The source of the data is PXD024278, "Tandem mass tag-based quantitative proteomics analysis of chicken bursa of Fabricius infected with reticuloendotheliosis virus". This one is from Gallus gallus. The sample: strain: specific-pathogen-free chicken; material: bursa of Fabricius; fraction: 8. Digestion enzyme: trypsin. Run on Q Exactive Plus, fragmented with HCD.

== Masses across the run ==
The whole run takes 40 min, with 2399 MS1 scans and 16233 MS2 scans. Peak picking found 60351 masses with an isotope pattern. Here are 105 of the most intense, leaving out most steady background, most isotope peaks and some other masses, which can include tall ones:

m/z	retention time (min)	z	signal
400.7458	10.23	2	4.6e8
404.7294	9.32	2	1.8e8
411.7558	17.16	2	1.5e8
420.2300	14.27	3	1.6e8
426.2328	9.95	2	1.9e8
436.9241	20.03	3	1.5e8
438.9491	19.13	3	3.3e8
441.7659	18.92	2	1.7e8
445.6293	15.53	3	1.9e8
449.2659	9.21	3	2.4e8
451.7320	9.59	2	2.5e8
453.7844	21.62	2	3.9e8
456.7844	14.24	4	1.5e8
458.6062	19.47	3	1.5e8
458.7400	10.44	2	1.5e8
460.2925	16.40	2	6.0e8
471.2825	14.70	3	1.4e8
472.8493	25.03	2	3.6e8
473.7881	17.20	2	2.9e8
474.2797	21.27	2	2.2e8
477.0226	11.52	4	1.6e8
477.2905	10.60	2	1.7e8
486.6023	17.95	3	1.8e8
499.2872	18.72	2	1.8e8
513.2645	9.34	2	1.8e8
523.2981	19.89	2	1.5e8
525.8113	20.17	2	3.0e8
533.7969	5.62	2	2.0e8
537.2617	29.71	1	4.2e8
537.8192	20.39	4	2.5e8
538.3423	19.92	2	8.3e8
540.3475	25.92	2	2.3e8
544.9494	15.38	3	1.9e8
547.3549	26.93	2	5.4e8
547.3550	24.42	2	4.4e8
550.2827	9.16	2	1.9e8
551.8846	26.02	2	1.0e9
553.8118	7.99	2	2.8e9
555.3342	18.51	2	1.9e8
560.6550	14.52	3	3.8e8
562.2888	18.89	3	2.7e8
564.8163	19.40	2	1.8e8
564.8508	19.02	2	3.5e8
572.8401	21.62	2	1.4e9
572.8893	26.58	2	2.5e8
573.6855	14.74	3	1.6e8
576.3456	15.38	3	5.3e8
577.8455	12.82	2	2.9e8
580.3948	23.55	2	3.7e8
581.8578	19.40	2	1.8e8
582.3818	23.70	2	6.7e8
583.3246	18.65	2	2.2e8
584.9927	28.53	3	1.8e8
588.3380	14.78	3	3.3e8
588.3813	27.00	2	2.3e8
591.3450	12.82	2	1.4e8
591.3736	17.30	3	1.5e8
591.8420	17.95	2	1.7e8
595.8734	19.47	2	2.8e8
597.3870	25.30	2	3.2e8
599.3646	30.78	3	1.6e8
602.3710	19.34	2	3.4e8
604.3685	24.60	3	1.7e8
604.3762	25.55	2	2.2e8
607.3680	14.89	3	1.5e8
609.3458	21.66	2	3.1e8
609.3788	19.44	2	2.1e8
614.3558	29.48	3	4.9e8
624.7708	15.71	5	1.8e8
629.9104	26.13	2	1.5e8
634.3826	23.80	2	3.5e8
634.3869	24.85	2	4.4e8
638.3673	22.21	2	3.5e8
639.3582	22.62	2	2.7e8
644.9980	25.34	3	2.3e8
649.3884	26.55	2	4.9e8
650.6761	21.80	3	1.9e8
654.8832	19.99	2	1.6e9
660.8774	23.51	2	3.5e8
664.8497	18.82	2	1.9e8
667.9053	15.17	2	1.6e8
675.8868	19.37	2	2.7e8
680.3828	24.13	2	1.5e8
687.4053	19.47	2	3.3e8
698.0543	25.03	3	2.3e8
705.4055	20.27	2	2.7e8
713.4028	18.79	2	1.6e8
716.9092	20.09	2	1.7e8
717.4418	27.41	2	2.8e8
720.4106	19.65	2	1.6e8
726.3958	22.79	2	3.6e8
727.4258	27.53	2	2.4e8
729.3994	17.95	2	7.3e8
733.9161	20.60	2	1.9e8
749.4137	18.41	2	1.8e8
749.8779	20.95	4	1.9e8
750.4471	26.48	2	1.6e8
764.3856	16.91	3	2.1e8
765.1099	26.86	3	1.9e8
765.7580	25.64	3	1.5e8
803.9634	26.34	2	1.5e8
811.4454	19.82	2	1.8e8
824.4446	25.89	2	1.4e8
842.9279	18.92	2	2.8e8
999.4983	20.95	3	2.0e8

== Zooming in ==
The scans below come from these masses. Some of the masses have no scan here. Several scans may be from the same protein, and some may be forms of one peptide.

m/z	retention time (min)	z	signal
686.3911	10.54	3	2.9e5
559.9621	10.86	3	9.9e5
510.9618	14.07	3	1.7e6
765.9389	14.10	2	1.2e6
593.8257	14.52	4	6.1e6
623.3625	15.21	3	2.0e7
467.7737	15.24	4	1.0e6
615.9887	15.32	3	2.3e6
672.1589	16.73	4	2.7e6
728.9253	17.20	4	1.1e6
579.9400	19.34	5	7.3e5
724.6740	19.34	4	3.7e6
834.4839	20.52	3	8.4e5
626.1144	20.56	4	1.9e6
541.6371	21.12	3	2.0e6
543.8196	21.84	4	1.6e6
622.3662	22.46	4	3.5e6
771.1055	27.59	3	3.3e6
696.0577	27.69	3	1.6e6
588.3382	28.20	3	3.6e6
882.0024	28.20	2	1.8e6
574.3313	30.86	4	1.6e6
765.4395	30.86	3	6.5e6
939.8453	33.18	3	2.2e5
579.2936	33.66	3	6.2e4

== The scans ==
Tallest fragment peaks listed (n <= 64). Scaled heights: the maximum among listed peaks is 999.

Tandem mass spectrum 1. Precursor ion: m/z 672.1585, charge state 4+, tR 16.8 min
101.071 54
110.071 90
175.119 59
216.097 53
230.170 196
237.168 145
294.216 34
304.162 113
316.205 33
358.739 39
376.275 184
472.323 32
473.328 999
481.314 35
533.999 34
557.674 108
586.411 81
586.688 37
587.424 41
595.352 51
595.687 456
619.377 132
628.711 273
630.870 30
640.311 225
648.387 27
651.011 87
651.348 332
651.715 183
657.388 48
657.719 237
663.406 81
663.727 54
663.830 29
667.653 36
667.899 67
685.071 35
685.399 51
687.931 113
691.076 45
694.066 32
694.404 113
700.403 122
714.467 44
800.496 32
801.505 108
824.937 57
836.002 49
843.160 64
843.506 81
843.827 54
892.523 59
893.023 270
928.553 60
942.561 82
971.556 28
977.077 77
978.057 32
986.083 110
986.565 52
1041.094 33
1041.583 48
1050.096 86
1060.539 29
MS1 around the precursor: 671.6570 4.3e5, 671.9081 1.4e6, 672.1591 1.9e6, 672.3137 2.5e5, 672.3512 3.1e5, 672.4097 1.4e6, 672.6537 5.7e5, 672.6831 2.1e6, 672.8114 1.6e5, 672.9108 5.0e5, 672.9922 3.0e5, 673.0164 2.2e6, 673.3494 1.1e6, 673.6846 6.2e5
Marked peaks:
ion	m/z
y1	376.28
y2	473.33
y2^2	237.17
y3	586.41
y4	714.47
y5	801.51
b1	587.42
b1^2	294.22
b2^2	358.74
b6^2	687.93
b9^2	800.50
b9^3	534.00
b10^2	836.00
b10^3	557.67
b11^2	893.02
b11^3	595.69
b12^2	942.56
b12^3	628.71
b13^2	986.08
b13^3	657.72
b14^2	1050.10
b14^3	700.40
b13-H2O^2	977.08
b14-H2O^2	1041.09
b14-NH3^2	1041.58
parent-NH3^4	667.65
internal-SQ	216.10
imm Q	101.07
cleaved tag	230.17
parent-NH3^4 M+1	667.90
Candidates:
- (+229.16)-K(+229.16)EATEK(+229.16)PAGANVSQLPK(+229.16) with an M+1 precursor | confident

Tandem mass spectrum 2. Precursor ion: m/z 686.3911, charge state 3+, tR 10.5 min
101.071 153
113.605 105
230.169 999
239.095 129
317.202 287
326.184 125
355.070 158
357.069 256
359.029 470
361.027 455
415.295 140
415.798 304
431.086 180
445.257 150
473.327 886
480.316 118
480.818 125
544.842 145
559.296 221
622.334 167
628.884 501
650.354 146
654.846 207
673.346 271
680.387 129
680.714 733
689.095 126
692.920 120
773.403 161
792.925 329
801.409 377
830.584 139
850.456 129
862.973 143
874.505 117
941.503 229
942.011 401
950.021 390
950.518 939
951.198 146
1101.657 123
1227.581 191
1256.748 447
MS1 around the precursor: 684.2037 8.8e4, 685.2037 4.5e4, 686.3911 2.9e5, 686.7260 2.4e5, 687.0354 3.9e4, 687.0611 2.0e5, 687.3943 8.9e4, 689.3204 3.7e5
Marked peaks:
ion	m/z
y2	473.33
y3	830.58
y3^2	415.80
y4^2	480.32
y5^2	544.84
y7	1256.75
y7^2	628.88
y8^2	692.92
b1	317.20
b2	445.26
b3	559.30
b4	673.35
b5	801.41
b9	1227.58
b10^2	792.93
parent-H2O^3	680.39
parent-NH3^3	680.71
imm Q	101.07
cleaved tag	230.17
y4^2 M+1	480.82
Candidates:
- (+229.16)-SQNNQPAEEK(+229.16)PK(+229.16) | confident

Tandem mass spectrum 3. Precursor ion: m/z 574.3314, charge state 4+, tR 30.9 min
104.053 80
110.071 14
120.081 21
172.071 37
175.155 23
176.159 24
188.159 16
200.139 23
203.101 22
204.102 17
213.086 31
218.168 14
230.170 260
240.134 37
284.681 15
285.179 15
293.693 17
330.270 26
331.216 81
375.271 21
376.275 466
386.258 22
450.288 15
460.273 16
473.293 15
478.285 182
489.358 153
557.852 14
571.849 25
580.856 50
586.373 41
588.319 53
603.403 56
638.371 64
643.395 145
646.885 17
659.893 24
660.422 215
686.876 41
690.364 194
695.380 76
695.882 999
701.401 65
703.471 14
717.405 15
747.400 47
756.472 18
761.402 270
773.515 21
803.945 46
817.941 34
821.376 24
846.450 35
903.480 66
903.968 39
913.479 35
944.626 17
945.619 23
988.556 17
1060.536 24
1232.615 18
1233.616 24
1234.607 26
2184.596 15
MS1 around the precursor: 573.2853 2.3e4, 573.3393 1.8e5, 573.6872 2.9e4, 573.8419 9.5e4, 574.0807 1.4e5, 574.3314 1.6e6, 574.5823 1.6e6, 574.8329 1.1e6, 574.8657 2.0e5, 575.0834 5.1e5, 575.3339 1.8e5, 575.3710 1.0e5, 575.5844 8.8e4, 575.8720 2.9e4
Marked peaks:
ion	m/z
y1	376.28
y2	489.36
y3	603.40
y4	660.42
b1	331.22
b2	478.29
b4	690.36
b6^2	580.86
b7^2	638.37
b8^2	695.88
b9^2	761.40
b10^2	817.94
b11^2	846.45
b12^2	903.48
y3-NH3	586.37
y3-NH3^2	293.69
y4-NH3	643.40
y5-NH3	756.47
b2-H2O	460.27
b6-H2O^2	571.85
b8-H2O^2	686.88
a2	450.29
internal-GN	172.07
internal-PD	213.09
internal-K(+229.16)D	473.29
internal-K(+229.16)DD	588.32
internal-DLK(+229.16)D	701.40
internal-PDLK(+229.16)DD	913.48
imm M	104.05
imm F	120.08
cleaved tag	230.17
Candidates:
- (+229.16)-TFPDLK(+229.16)DDMLGNLK(+229.16) | confident

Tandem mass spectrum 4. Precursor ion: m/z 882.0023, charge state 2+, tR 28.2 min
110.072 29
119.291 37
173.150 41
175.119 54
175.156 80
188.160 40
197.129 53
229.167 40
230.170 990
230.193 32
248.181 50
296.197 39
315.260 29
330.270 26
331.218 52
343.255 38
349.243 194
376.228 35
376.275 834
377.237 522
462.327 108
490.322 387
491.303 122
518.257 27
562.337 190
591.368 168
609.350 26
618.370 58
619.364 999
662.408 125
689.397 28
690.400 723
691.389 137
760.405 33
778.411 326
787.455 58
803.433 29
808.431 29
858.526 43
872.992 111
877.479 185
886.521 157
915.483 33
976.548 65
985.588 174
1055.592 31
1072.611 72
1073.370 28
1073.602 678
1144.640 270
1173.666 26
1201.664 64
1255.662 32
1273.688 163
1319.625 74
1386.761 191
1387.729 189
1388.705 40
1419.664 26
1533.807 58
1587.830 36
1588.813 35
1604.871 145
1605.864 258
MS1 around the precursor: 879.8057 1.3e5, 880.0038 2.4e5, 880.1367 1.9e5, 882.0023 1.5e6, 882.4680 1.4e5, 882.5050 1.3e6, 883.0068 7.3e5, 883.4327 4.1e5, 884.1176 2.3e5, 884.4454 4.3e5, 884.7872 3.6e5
Marked peaks:
ion	m/z
y1	376.28
y2	491.30
y3	562.34
y5	778.41
y6	877.48
y7	976.55
y8	1073.60
y9	1144.64
y10	1273.69
y11	1386.76
b1	377.24
b2	490.32
b3	619.36
b4	690.40
b5	787.46
b6	886.52
b7	985.59
b8	1072.61
b9	1201.66
b11	1387.73
y5-H2O	760.41
y8-H2O	1055.59
y10-H2O	1255.66
a1	349.24
a2	462.33
a3	591.37
a4	662.41
a6	858.53
a9	1173.67
parent-H2O^2	872.99
internal-PV	197.13
internal-PVV	296.20
cleaved tag	230.17
Candidates:
- (+229.16)-FLEAPVVSEADK(+229.16) | confident

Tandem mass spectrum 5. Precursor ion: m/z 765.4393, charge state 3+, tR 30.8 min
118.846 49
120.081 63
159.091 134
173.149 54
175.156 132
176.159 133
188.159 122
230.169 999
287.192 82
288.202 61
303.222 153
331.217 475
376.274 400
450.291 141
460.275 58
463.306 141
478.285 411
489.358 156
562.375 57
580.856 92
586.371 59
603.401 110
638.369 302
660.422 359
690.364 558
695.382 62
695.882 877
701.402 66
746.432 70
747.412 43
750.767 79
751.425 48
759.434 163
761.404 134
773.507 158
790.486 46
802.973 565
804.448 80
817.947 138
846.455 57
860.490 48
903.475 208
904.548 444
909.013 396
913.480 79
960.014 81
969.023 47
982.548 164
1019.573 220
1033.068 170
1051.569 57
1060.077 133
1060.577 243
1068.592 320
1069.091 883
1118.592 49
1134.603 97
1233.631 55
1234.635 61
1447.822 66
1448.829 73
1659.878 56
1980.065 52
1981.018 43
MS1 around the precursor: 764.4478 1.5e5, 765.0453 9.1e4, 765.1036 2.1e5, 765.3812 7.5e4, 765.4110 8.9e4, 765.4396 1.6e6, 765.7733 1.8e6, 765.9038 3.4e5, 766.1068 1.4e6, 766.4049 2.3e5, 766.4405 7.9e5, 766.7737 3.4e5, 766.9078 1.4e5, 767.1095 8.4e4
The same neutral mass as scan 3, in a different charge state and at about the same time. Shared peaks include that scan's b9^2, b10^2, b11^2, b12^2, y1, y2, y3 and y4.
Marked peaks:
ion	m/z
y1	376.27
y2	489.36
y3	603.40
y4	660.42
y5	773.51
y6	904.55
y7	1019.57
y8	1134.60
y9^2	746.43
y10^2	802.97
y11^2	860.49
y12^2	909.01
y13^2	982.55
b1	331.22
b2	478.29
b4	690.36
b6^2	580.86
b7^2	638.37
b8^2	695.88
b9^2	761.40
b10^2	817.95
b11^2	846.46
b12^2	903.48
b13^2	960.01
y3-NH3	586.37
b2-H2O	460.28
a1	303.22
a2	450.29
parent-H2O^3	759.43
internal-DLK(+229.16)D	701.40
internal-PDLK(+229.16)DD	913.48
imm F	120.08
cleaved tag	230.17
Candidates:
- (+229.16)-TFPDLK(+229.16)DDMLGNLK(+229.16) | confident

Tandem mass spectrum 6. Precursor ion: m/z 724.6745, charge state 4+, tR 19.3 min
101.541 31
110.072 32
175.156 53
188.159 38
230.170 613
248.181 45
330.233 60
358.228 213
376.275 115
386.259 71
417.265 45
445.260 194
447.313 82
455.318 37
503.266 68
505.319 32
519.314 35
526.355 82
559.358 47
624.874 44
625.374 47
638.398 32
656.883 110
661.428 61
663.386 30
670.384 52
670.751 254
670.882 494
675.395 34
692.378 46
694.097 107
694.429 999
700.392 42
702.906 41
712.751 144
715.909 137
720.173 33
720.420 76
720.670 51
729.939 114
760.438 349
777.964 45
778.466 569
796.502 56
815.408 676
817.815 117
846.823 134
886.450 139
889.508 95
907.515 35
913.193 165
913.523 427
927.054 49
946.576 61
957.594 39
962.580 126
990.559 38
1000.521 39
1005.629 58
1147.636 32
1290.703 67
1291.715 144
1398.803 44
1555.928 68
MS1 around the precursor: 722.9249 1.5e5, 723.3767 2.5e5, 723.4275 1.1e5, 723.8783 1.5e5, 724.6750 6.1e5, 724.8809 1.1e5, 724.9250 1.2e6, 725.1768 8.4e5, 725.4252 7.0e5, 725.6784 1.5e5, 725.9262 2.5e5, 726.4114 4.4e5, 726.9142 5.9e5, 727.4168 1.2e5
Marked peaks:
ion	m/z
y1	376.28
y2	447.31
y4	663.39
y5	760.44
y6^2	559.36
y7^2	624.87
y9^2	729.94
y10	1555.93
y10^2	778.47
y10^3	519.31
y11^3	638.40
y12^2	1005.63
y12^3	670.75
y13^3	694.43
y17^3	817.82
y18^3	846.82
b1	358.23
b2	445.26
b6	815.41
b7	886.45
b9^2	670.88
b14^3	712.75
a1	330.23
a2	417.27
parent-H2O^4	720.17
parent-NH3^4	720.42
internal-PK(+229.16)	455.32
internal-APK(+229.16)	526.36
cleaved tag	230.17
y7^2 M+1	625.37
parent-NH3^4 M+1	720.67
Candidates:
- (+229.16)-QSPSADAPK(+229.16)PPIMK(+229.16)PSEAK(+229.16) | confident

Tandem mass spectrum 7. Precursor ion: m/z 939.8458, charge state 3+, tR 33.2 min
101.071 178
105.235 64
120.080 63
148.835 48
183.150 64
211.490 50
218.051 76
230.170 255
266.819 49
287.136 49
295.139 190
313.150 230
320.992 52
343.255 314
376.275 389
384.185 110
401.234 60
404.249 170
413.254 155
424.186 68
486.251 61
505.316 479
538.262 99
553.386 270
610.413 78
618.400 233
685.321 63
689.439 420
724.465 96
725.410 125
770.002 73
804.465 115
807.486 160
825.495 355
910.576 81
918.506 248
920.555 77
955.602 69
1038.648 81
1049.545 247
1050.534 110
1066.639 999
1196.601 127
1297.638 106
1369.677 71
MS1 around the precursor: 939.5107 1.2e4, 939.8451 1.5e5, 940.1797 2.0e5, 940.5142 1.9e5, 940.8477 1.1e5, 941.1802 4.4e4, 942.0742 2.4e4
Marked peaks:
ion	m/z
y1	376.28
y2	505.32
y3	618.40
y4	689.44
y5	804.47
y6	918.51
y7	1049.55
y8	1196.60
b1	343.26
b3	553.39
b4	610.41
b5	724.47
b6	825.50
b8	1066.64
b6-H2O	807.49
a8	1038.65
internal-SQA	287.14
internal-QPS-H2O	295.14
internal-QPS	313.15
internal-PSQA	384.19
imm Q	101.07
imm F	120.08
cleaved tag	230.17
Candidates:
- (+229.16)-LPIGNTIQPSQAATFMNDAIEK(+229.16) | confident

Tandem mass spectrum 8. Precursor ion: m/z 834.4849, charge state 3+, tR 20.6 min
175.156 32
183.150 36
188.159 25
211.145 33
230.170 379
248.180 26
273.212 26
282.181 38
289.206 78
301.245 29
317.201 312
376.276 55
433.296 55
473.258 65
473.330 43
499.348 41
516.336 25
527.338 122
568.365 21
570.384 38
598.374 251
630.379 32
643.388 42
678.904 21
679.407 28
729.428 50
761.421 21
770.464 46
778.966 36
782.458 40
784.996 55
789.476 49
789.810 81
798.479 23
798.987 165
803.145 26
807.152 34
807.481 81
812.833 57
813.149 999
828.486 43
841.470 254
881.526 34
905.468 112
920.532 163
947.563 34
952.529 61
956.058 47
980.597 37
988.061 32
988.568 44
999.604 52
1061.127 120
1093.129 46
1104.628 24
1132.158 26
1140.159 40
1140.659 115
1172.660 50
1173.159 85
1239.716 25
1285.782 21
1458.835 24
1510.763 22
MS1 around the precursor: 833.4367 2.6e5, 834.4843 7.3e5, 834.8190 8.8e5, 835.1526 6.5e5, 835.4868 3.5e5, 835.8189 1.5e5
Marked peaks:
ion	m/z
y1	376.28
y2	433.30
y6	905.47
y10^2	761.42
y14^2	952.53
y15^2	988.06
y17^2	1093.13
b1	317.20
b3	527.34
b4	598.37
b6	782.46
b7	881.53
b8	980.60
b11	1239.72
b12^2	798.99
y3-CH4SO	516.34
y4-CH4SO	630.38
y6-CH4SO	841.47
y10-CH4SO^2	729.43
y14-CH4SO^2	920.53
y15-CH4SO^2	956.06
y17-CH4SO^2	1061.13
a1	289.21
a3	499.35
a4	570.38
parent-CH4SO^3	813.15
parent-H2O^3	828.49
internal-PIA	282.18
cleaved tag	230.17
y15^2 M+1	988.57
Candidates:
- (+229.16)-SPIAPSVVTASK(+229.16)PNNM(+15.99)GK(+229.16) | confident

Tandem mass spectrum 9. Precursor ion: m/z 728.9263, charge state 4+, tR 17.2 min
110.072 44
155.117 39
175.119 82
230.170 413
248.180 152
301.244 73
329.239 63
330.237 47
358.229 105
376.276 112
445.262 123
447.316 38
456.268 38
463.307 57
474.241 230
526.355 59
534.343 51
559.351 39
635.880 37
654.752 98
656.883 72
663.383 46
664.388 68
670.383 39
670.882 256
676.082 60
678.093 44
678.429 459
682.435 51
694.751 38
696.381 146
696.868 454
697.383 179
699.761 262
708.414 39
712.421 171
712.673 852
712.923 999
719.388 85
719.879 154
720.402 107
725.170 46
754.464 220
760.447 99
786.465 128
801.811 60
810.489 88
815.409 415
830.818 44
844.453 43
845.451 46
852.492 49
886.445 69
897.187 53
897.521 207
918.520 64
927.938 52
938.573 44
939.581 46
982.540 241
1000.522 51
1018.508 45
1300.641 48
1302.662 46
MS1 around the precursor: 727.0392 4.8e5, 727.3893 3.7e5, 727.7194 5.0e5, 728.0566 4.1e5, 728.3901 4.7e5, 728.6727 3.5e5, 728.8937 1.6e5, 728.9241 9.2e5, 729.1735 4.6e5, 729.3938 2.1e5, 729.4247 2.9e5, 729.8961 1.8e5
Marked peaks:
ion	m/z
y1	376.28
y2	447.32
y4	663.38
y5	760.45
y6^2	559.35
y10^2	786.47
y12^3	676.08
y13^3	699.76
b1	358.23
b2	445.26
b6	815.41
b7	886.45
b9^2	670.88
y10-CH4SO^2	754.46
a1	330.24
parent-CH4SO^4	712.67
internal-APK(+229.16)	526.36
cleaved tag	230.17
y4 M+1	664.39
parent-CH4SO^4 M+1	712.92
Candidates:
- (+229.16)-QSPSADAPK(+229.16)PPIM(+15.99)K(+229.16)PSEAK(+229.16) with an M+1 precursor | fairly confident
- (+229.16)-QSPSADAPK(+229.16)P(+15.99)PIMK(+229.16)PSEAK(+229.16) with an M+1 precursor | doubtful
- (+229.16)-QSPSADAPK(+229.16)PP(+15.99)IMK(+229.16)PSEAK(+229.16) with an M+1 precursor | doubtful

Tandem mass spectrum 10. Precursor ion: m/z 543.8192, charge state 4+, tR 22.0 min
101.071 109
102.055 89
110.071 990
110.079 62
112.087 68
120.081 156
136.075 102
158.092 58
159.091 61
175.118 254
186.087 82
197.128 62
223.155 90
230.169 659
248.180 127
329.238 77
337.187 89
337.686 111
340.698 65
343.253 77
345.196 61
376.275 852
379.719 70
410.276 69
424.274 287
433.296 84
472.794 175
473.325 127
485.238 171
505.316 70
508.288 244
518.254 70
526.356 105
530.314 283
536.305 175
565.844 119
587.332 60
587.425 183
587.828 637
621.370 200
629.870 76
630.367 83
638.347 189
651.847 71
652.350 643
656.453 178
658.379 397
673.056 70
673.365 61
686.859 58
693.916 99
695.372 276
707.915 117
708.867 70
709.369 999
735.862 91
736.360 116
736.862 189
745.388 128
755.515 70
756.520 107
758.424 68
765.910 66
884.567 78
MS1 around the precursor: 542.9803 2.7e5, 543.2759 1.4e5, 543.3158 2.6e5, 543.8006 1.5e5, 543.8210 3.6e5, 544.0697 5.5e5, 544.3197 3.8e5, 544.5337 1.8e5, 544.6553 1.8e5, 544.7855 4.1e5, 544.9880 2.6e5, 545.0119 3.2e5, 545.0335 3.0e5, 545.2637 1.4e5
Marked peaks:
ion	m/z
y1	175.12
y4	508.29
y5	621.37
y6	758.42
y6^2	379.72
b1	343.25
b4^2	472.79
b6^2	565.84
b7^2	629.87
b8^2	658.38
b9^2	707.92
y1-NH3	158.09
imm Q	101.07
imm E	102.06
imm H	110.07
imm R-NH3	112.09
imm Y	136.08
cleaved tag	230.17
b7^2 M+1	630.37
Candidates:
- (+229.16)-LK(+229.16)EDVSQGVHIAVYR | confident

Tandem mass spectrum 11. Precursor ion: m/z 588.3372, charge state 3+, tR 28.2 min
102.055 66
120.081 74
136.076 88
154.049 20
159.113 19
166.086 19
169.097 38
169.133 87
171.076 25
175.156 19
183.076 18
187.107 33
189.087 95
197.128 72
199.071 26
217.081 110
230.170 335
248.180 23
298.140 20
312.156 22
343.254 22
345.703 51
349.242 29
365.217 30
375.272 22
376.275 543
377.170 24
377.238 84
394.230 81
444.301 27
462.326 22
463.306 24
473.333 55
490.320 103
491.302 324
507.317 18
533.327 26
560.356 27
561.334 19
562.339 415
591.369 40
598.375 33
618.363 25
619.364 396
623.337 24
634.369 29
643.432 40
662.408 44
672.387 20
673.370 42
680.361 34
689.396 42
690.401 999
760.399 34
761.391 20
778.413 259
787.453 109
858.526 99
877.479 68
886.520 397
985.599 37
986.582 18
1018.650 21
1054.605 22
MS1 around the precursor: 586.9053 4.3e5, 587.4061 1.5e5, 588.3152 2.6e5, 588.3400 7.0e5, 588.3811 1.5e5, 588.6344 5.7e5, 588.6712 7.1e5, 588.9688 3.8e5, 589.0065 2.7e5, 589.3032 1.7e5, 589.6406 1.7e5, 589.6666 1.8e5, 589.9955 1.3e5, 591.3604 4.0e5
The same neutral mass as scan 4, at another charge and at about the same time. Recurring here: scan 4's b5, b6, b7, y1, y2, y3, y5 and y6.
Marked peaks:
ion	m/z
y1	376.28
y2	491.30
y3	562.34
y5	778.41
y6	877.48
b1	377.24
b2	490.32
b3	619.36
b4	690.40
b5	787.45
b6	886.52
b7	985.60
y4-H2O	673.37
y5-H2O	760.40
y5-NH3	761.39
b4-H2O	672.39
b8-H2O	1054.61
a1	349.24
a2	462.33
a3	591.37
a4	662.41
a6	858.53
internal-VS-CO	159.11
internal-AP	169.10
internal-PV-CO	169.13
internal-VS	187.11
internal-SE-CO	189.09
internal-PV	197.13
internal-SE-H2O	199.07
internal-SE	217.08
internal-EAP	298.14
imm E	102.06
imm F	120.08
cleaved tag	230.17
Candidates:
- (+229.16)-FLEAPVVSEADK(+229.16) | confident

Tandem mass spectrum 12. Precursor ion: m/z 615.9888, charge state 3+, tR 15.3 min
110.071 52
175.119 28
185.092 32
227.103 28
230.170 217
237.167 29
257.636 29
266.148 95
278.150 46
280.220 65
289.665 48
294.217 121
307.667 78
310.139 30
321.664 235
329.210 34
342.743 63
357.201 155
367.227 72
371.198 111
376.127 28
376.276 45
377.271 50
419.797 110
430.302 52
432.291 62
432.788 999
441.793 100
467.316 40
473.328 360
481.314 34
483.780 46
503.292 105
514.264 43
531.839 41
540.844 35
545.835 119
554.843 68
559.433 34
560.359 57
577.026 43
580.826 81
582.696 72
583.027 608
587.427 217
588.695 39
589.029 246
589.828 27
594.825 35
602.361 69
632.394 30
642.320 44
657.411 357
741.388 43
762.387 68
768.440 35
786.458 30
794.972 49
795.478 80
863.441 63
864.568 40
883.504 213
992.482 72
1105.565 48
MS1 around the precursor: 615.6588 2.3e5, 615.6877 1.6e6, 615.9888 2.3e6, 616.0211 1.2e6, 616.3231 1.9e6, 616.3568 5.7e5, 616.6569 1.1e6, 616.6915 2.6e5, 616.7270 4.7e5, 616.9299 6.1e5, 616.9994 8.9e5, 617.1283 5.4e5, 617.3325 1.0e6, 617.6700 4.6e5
Marked peaks:
ion	m/z
y1	175.12
y5	503.29
y6	602.36
y7	762.39
y8	863.44
y9	992.48
y10	1105.57
b1	367.23
b2	514.26
b2^2	257.64
b3	642.32
b3^2	321.66
b4	741.39
b4^2	371.20
imm H	110.07
cleaved tag	230.17
Candidates:
- (+229.16)-HM(+15.99)QVLETC(+57.02)VATVGR | confident

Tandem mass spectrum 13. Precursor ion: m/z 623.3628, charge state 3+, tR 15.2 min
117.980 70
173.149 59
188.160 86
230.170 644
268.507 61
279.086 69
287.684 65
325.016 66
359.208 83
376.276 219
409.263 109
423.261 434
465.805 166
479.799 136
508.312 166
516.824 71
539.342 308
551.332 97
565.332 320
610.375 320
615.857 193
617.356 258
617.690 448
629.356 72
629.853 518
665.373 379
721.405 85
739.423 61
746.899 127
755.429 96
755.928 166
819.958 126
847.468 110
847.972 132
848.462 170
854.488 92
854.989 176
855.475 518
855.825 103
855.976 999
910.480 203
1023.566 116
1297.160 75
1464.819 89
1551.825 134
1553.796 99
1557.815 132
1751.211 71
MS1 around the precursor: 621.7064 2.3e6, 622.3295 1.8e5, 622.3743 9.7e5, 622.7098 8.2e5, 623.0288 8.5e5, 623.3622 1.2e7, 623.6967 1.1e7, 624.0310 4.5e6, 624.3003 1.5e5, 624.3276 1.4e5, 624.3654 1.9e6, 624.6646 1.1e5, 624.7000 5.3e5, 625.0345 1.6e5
Marked peaks:
ion	m/z
y1	376.28
y2	539.34
y3	610.38
y4	739.42
y6	910.48
y7	1023.57
y9^2	755.43
b1	359.21
b3^2	423.26
b4^2	479.80
b5^2	508.31
b6^2	565.33
b7^2	629.85
b8^2	665.37
b9^2	746.90
y4-H2O	721.41
parent-H2O^3	617.36
parent-NH3^3	617.69
cleaved tag	230.17
y9^2 M+1	755.93
Candidates:
- (+229.16)-EK(+229.16)ELGNEAYK(+229.16) | confident

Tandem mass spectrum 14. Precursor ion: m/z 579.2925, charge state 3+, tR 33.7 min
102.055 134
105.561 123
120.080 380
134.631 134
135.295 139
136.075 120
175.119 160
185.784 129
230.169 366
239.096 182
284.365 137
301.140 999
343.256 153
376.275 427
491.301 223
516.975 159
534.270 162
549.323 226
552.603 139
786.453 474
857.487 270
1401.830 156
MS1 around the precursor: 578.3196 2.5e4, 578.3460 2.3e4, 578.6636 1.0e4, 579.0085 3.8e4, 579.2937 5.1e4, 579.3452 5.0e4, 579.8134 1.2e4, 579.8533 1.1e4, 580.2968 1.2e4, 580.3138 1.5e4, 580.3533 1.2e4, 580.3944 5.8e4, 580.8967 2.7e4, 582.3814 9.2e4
Marked peaks: -
Candidates: unassigned

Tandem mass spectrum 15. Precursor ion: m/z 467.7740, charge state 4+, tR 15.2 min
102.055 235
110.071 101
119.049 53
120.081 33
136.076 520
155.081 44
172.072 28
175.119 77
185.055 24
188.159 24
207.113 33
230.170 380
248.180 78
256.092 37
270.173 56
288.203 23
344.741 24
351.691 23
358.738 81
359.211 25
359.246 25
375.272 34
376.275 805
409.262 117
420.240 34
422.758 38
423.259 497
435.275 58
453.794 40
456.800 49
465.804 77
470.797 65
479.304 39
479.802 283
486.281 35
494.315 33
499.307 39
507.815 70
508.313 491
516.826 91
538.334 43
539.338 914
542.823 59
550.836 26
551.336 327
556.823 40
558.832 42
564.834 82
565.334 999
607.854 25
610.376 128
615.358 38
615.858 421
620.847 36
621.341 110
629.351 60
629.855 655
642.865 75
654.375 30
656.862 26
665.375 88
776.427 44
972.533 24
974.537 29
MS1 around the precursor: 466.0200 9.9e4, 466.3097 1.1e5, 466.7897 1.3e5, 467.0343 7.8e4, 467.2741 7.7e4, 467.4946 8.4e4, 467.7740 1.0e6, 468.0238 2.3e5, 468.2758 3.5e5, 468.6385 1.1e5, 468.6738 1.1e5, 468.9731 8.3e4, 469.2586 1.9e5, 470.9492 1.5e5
Same neutral mass as scan 13, in a different charge state and at about the same time. The peaks in common include that scan's b4^2, b5^2, b6^2, b7^2, b8^2, y1, y2 and y3.
Marked peaks:
ion	m/z
y1	376.28
y2	539.34
y2^2	270.17
y3	610.38
b1	359.21
b2^2	358.74
b3^2	423.26
b4^2	479.80
b5^2	508.31
b6^2	565.33
b7^2	629.86
b8^2	665.38
y1-NH3	359.25
b4-H2O^2	470.80
b5-H2O^2	499.31
b6-NH3^2	556.82
b7-H2O^2	620.85
b7-NH3^2	621.34
b8-NH3^2	656.86
internal-GN	172.07
imm E	102.06
imm Y	136.08
cleaved tag	230.17
Candidates:
- (+229.16)-EK(+229.16)ELGNEAYK(+229.16) | confident

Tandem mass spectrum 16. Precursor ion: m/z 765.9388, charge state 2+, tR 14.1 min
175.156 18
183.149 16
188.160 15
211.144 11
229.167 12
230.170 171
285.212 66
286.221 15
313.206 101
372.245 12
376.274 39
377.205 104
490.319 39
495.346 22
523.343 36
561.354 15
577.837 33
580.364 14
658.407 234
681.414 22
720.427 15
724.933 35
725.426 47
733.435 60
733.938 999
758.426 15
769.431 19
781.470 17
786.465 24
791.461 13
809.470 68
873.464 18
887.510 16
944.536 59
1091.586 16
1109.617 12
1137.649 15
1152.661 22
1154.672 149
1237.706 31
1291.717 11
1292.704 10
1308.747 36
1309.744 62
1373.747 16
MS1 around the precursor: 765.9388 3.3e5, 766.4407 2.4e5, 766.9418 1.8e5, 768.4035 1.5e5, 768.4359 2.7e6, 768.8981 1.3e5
Marked peaks:
ion	m/z
y1	376.27
y2	490.32
y3	561.35
y4	658.41
y5	786.47
y6	887.51
y7	944.54
y9	1154.67
y9^2	577.84
b1	377.21
b6	873.46
y5-NH3	769.43
y9-NH3	1137.65
b3-CH4SO	523.34
b4-CH4SO	580.36
b5-CH4SO	681.41
b6-CH4SO	809.47
parent-CH4SO^2	733.94
cleaved tag	230.17
Candidates:
- (+229.16)-M(+15.99)PIGTQPANK(+229.16) | confident

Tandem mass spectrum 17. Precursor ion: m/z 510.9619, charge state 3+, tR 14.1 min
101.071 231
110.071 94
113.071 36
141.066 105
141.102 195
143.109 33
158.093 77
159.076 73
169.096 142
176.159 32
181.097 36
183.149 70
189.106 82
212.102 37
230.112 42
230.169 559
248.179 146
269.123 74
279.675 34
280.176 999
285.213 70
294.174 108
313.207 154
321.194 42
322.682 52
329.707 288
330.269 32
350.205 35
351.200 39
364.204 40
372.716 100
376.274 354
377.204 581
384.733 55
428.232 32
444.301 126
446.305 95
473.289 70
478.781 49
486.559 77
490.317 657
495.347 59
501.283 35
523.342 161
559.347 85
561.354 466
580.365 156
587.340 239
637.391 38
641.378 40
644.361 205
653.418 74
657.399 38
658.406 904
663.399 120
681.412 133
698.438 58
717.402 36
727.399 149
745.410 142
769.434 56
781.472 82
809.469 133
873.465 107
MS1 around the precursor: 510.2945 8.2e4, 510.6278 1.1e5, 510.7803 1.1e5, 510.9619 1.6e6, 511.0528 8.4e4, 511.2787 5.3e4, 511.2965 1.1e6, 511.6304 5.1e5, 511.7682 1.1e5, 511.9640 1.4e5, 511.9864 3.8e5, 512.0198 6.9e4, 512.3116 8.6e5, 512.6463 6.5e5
The same neutral mass as scan 16, at another charge and at about the same time. Recurring here: that scan's b1, b6, y1, y2, y3 and y4.
Marked peaks:
ion	m/z
y1	376.27
y2	490.32
y3	561.35
y4	658.41
y4^2	329.71
b1	377.20
b3	587.34
b4	644.36
b5	745.41
b6	873.47
y2-NH3	473.29
y4-NH3	641.38
y4-NH3^2	321.19
y5-NH3	769.43
b3-CH4SO	523.34
b4-CH4SO	580.37
b5-CH4SO	681.41
b5-H2O	727.40
b6-CH4SO	809.47
a3	559.35
internal-GT-H2O	141.07
internal-PA-CO	141.10
internal-GT	159.08
internal-PA	169.10
internal-TQ-H2O	212.10
internal-TQ	230.11
imm Q	101.07
cleaved tag	230.17
Candidates:
- (+229.16)-M(+15.99)PIGTQPANK(+229.16) | confident

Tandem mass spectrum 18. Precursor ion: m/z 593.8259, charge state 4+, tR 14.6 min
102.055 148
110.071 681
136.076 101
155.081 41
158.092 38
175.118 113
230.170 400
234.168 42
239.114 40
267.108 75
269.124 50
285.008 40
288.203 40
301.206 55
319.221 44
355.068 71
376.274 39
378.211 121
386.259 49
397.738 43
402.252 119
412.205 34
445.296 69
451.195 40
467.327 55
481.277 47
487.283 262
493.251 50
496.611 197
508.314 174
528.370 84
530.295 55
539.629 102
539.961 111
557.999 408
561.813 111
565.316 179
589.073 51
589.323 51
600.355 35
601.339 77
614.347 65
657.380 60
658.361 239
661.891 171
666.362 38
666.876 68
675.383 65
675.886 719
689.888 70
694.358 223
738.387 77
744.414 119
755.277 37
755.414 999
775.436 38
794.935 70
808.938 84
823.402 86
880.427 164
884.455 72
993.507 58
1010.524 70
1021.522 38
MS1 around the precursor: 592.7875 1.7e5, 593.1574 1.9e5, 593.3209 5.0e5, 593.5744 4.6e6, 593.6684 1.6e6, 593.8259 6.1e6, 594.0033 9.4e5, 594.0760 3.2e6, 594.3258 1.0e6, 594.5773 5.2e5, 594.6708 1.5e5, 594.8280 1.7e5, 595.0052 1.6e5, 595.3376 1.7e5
Marked peaks:
ion	m/z
y1	175.12
y2	288.20
y5	601.34
y6	658.36
y7	755.41
y7^2	378.21
y8	884.46
y9	1021.52
y10^2	689.89
b1	301.21
b2	402.25
b3	565.32
b4	694.36
b5	823.40
b6	880.43
b7	993.51
b8^2	675.89
b9^2	744.41
b9^3	496.61
b10^2	808.94
b10^3	539.63
y1-NH3	158.09
y7-NH3	738.39
b8-H2O^2	666.88
a4	666.36
parent-H2O^4	589.07
internal-PG	155.08
internal-HE-CO	239.11
internal-HE	267.11
internal-PGN	269.12
internal-GLK(+229.16)	528.37
imm E	102.06
imm H	110.07
imm Y	136.08
cleaved tag	230.17
b10^3 M+1	539.96
parent-H2O^4 M+1	589.32
Candidates:
- (+229.16)-ATYEEGLK(+229.16)HEPGNAQLR with an M+1 precursor | confident

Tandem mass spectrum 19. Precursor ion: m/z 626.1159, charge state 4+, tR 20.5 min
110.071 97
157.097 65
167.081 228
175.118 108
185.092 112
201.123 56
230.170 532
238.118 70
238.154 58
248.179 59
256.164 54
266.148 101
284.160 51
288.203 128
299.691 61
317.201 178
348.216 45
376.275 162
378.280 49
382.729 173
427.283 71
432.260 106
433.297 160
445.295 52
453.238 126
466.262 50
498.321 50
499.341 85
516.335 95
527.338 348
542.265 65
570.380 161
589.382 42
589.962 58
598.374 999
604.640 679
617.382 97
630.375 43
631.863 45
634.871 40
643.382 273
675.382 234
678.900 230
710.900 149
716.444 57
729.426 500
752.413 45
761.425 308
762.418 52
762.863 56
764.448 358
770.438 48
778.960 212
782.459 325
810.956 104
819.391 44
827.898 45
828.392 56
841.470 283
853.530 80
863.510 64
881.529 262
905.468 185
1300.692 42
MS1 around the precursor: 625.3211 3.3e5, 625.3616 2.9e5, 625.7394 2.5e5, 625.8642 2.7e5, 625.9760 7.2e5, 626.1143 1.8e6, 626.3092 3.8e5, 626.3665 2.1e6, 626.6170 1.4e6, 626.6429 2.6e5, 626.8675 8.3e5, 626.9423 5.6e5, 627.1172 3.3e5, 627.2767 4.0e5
Same neutral mass as scan 8, at another charge and at about the same time. Shared peaks include that scan's b3, b4, b6, b7, y1, y2, y6 and y10^2.
Marked peaks:
ion	m/z
y1	376.28
y2	433.30
y6	905.47
y6^2	453.24
y7^2	631.86
y8^2	675.38
y9^2	710.90
y10^2	761.43
y11^2	810.96
b1	317.20
b3	527.34
b4	598.37
b6	782.46
b7	881.53
y3-CH4SO	516.34
y4-CH4SO	630.38
y6-CH4SO	841.47
y8-CH4SO^2	643.38
y9-CH4SO^2	678.90
y10-CH4SO^2	729.43
y10-H2O^2	752.41
y11-CH4SO^2	778.96
b6-H2O	764.45
b7-H2O	863.51
a3	499.34
a4	570.38
a7	853.53
internal-PS-CO	157.10
internal-PS-H2O	167.08
internal-PS	185.09
internal-VT	201.12
internal-PSV-H2O	266.15
internal-PSV	284.16
internal-SK(+229.16)-H2O	427.28
internal-SK(+229.16)	445.30
internal-PIAPS	466.26
internal-TASK(+229.16)	617.38
cleaved tag	230.17
Candidates:
- (+229.16)-SPIAPSVVTASK(+229.16)PNNM(+15.99)GK(+229.16) | confident

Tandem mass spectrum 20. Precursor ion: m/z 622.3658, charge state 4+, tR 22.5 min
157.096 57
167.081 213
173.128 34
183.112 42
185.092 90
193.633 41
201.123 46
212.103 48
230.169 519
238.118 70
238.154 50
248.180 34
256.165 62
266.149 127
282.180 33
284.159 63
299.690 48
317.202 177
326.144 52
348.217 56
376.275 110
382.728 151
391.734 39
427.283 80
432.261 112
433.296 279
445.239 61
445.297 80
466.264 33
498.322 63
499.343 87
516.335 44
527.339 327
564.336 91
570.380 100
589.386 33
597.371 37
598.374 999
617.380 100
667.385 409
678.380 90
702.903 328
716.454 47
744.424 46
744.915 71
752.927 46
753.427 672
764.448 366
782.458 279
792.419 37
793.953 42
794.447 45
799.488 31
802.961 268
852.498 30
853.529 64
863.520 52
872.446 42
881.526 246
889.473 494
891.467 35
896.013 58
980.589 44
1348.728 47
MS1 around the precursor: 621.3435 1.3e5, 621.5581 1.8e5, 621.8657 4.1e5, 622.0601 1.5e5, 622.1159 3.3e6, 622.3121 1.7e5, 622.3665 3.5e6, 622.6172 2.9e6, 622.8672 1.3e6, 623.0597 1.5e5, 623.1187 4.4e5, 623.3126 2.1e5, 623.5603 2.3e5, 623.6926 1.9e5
Marked peaks:
ion	m/z
y1	376.28
y2	433.30
y3	564.34
y4	678.38
y5	792.42
y6	889.47
y6^2	445.24
y8^2	667.39
y9^2	702.90
y10^2	753.43
y11^2	802.96
y12^2	852.50
y13^2	896.01
b1	317.20
b3	527.34
b4	598.37
b6	782.46
b7	881.53
b8	980.59
y6-NH3	872.45
y10-H2O^2	744.42
y10-NH3^2	744.92
y11-H2O^2	793.95
y11-NH3^2	794.45
b6-H2O	764.45
b7-H2O	863.52
a3	499.34
a4	570.38
a7	853.53
internal-PS-CO	157.10
internal-PS-H2O	167.08
internal-VT-CO	173.13
internal-VT-H2O	183.11
internal-PS	185.09
internal-VT	201.12
internal-PN	212.10
internal-PSV-H2O	266.15
internal-PIA	282.18
internal-PSV	284.16
internal-PNN	326.14
internal-SK(+229.16)-H2O	427.28
internal-SK(+229.16)	445.30
internal-PIAPS	466.26
internal-ASK(+229.16)-H2O	498.32
internal-ASK(+229.16)	516.34
internal-TASK(+229.16)	617.38
cleaved tag	230.17
Candidates:
- (+229.16)-SPIAPSVVTASK(+229.16)PNNMGK(+229.16) with an M+1 precursor | confident

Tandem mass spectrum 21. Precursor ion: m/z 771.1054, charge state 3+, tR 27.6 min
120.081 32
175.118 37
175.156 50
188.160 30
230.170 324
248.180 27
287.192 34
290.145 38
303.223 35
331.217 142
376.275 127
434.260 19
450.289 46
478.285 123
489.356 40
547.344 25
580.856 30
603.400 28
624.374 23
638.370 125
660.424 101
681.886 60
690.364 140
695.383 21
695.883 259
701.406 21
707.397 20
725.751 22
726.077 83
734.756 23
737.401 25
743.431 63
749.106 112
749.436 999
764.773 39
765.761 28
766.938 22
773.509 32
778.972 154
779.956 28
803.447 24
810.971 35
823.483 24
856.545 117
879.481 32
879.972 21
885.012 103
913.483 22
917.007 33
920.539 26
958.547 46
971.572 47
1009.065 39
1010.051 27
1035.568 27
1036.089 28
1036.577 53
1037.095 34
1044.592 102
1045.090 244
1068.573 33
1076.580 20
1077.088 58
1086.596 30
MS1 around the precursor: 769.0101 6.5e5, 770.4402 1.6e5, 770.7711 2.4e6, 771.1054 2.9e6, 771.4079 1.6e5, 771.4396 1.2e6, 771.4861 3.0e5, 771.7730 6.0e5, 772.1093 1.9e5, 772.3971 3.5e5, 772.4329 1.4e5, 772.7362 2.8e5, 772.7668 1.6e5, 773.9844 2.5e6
Marked peaks:
ion	m/z
y1	376.28
y2	489.36
y3	603.40
y4	660.42
y5	773.51
y6	920.54
y7	1035.57
y10^2	810.97
y12^2	917.01
b1	331.22
b2	478.29
b4	690.36
b5	803.45
b6^2	580.86
b7^2	638.37
b8^2	695.88
y6-CH4SO	856.55
y7-CH4SO	971.57
y8-CH4SO	1086.60
y10-CH4SO^2	778.97
y12-CH4SO^2	885.01
a1	303.22
a2	450.29
a3	547.34
parent-CH4SO^3	749.44
parent-H2O^3	764.77
internal-DLK(+229.16)D	701.41
internal-PDLK(+229.16)DD	913.48
imm F	120.08
cleaved tag	230.17
y7 M+1	1036.58
Candidates:
- (+229.16)-TFPDLK(+229.16)DDM(+15.99)LGNLK(+229.16) with an M+1 precursor | confident

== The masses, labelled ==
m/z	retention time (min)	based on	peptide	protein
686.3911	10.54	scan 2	(+229.16)-SQNNQPAEEK(+229.16)PK(+229.16)	CAST
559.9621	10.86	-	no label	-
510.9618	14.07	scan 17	(+229.16)-M(+15.99)PIGTQPANK(+229.16)	CD74
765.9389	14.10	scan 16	(+229.16)-M(+15.99)PIGTQPANK(+229.16)	CD74
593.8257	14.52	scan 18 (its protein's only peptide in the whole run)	(+229.16)-ATYEEGLK(+229.16)HEPGNAQLR with an M+1 precursor	STIP1 (rests on one peptide)
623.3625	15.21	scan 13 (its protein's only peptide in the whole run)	(+229.16)-EK(+229.16)ELGNEAYK(+229.16)	STIP1 (rests on one peptide)
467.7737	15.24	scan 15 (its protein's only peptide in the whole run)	(+229.16)-EK(+229.16)ELGNEAYK(+229.16)	STIP1 (rests on one peptide)
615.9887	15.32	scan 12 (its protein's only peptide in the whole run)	(+229.16)-HM(+15.99)QVLETC(+57.02)VATVGR	MRPL2 (rests on one peptide)
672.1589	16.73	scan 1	(+229.16)-K(+229.16)EATEK(+229.16)PAGANVSQLPK(+229.16) with an M+1 precursor	CAST
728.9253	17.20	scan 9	(+229.16)-QSPSADAPK(+229.16)PPIM(+15.99)K(+229.16)PSEAK(+229.16) with an M+1 precursor (site uncertain)	CAST
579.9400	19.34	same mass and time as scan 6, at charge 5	(+229.16)-QSPSADAPK(+229.16)PPIMK(+229.16)PSEAK(+229.16)	CAST
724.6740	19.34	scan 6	(+229.16)-QSPSADAPK(+229.16)PPIMK(+229.16)PSEAK(+229.16)	CAST
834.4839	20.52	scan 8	(+229.16)-SPIAPSVVTASK(+229.16)PNNM(+15.99)GK(+229.16)	CAST
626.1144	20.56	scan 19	(+229.16)-SPIAPSVVTASK(+229.16)PNNM(+15.99)GK(+229.16)	CAST
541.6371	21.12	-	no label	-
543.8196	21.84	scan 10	(+229.16)-LK(+229.16)EDVSQGVHIAVYR	PRPF3
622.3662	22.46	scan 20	(+229.16)-SPIAPSVVTASK(+229.16)PNNMGK(+229.16) with an M+1 precursor	CAST
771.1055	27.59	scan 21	(+229.16)-TFPDLK(+229.16)DDM(+15.99)LGNLK(+229.16) with an M+1 precursor	CD74
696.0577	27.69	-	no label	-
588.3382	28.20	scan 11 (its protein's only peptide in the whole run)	(+229.16)-FLEAPVVSEADK(+229.16)	ANPEP (rests on one peptide)
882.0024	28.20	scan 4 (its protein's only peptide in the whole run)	(+229.16)-FLEAPVVSEADK(+229.16)	ANPEP (rests on one peptide)
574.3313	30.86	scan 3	(+229.16)-TFPDLK(+229.16)DDMLGNLK(+229.16)	CD74
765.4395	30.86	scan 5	(+229.16)-TFPDLK(+229.16)DDMLGNLK(+229.16)	CD74
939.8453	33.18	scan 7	(+229.16)-LPIGNTIQPSQAATFMNDAIEK(+229.16)	PRPF3
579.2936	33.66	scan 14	no label	-

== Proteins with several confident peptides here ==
- Scans 1, 2, 6, 8, 9, 19 and 20: 4 peptides of Calpastatin (CAST, A0A8V0YDK0). These scans cover residues 29-45, 58-76, 97-108 and 115-132 of its 771 residues.
- Scans 3, 5, 16, 17 and 21: 2 peptides of CD74 molecule (CD74, A0A8V0YMJ9). These scans cover residues 182-191 and 243-256 of its 363 residues.
- Scans 7 and 10: 2 peptides of U4/U6 small nuclear ribonucleoprotein Prp3 (PRPF3, A0A8V1AJK4). These scans cover residues 181-202 and 534-548 of its 684 residues.
- Scans 13, 15 and 18: 2 peptides of Stress-induced-phosphoprotein 1 (STIP1, A0A8V0X7X7). These scans cover residues 100-116 and 226-235 of its 541 residues.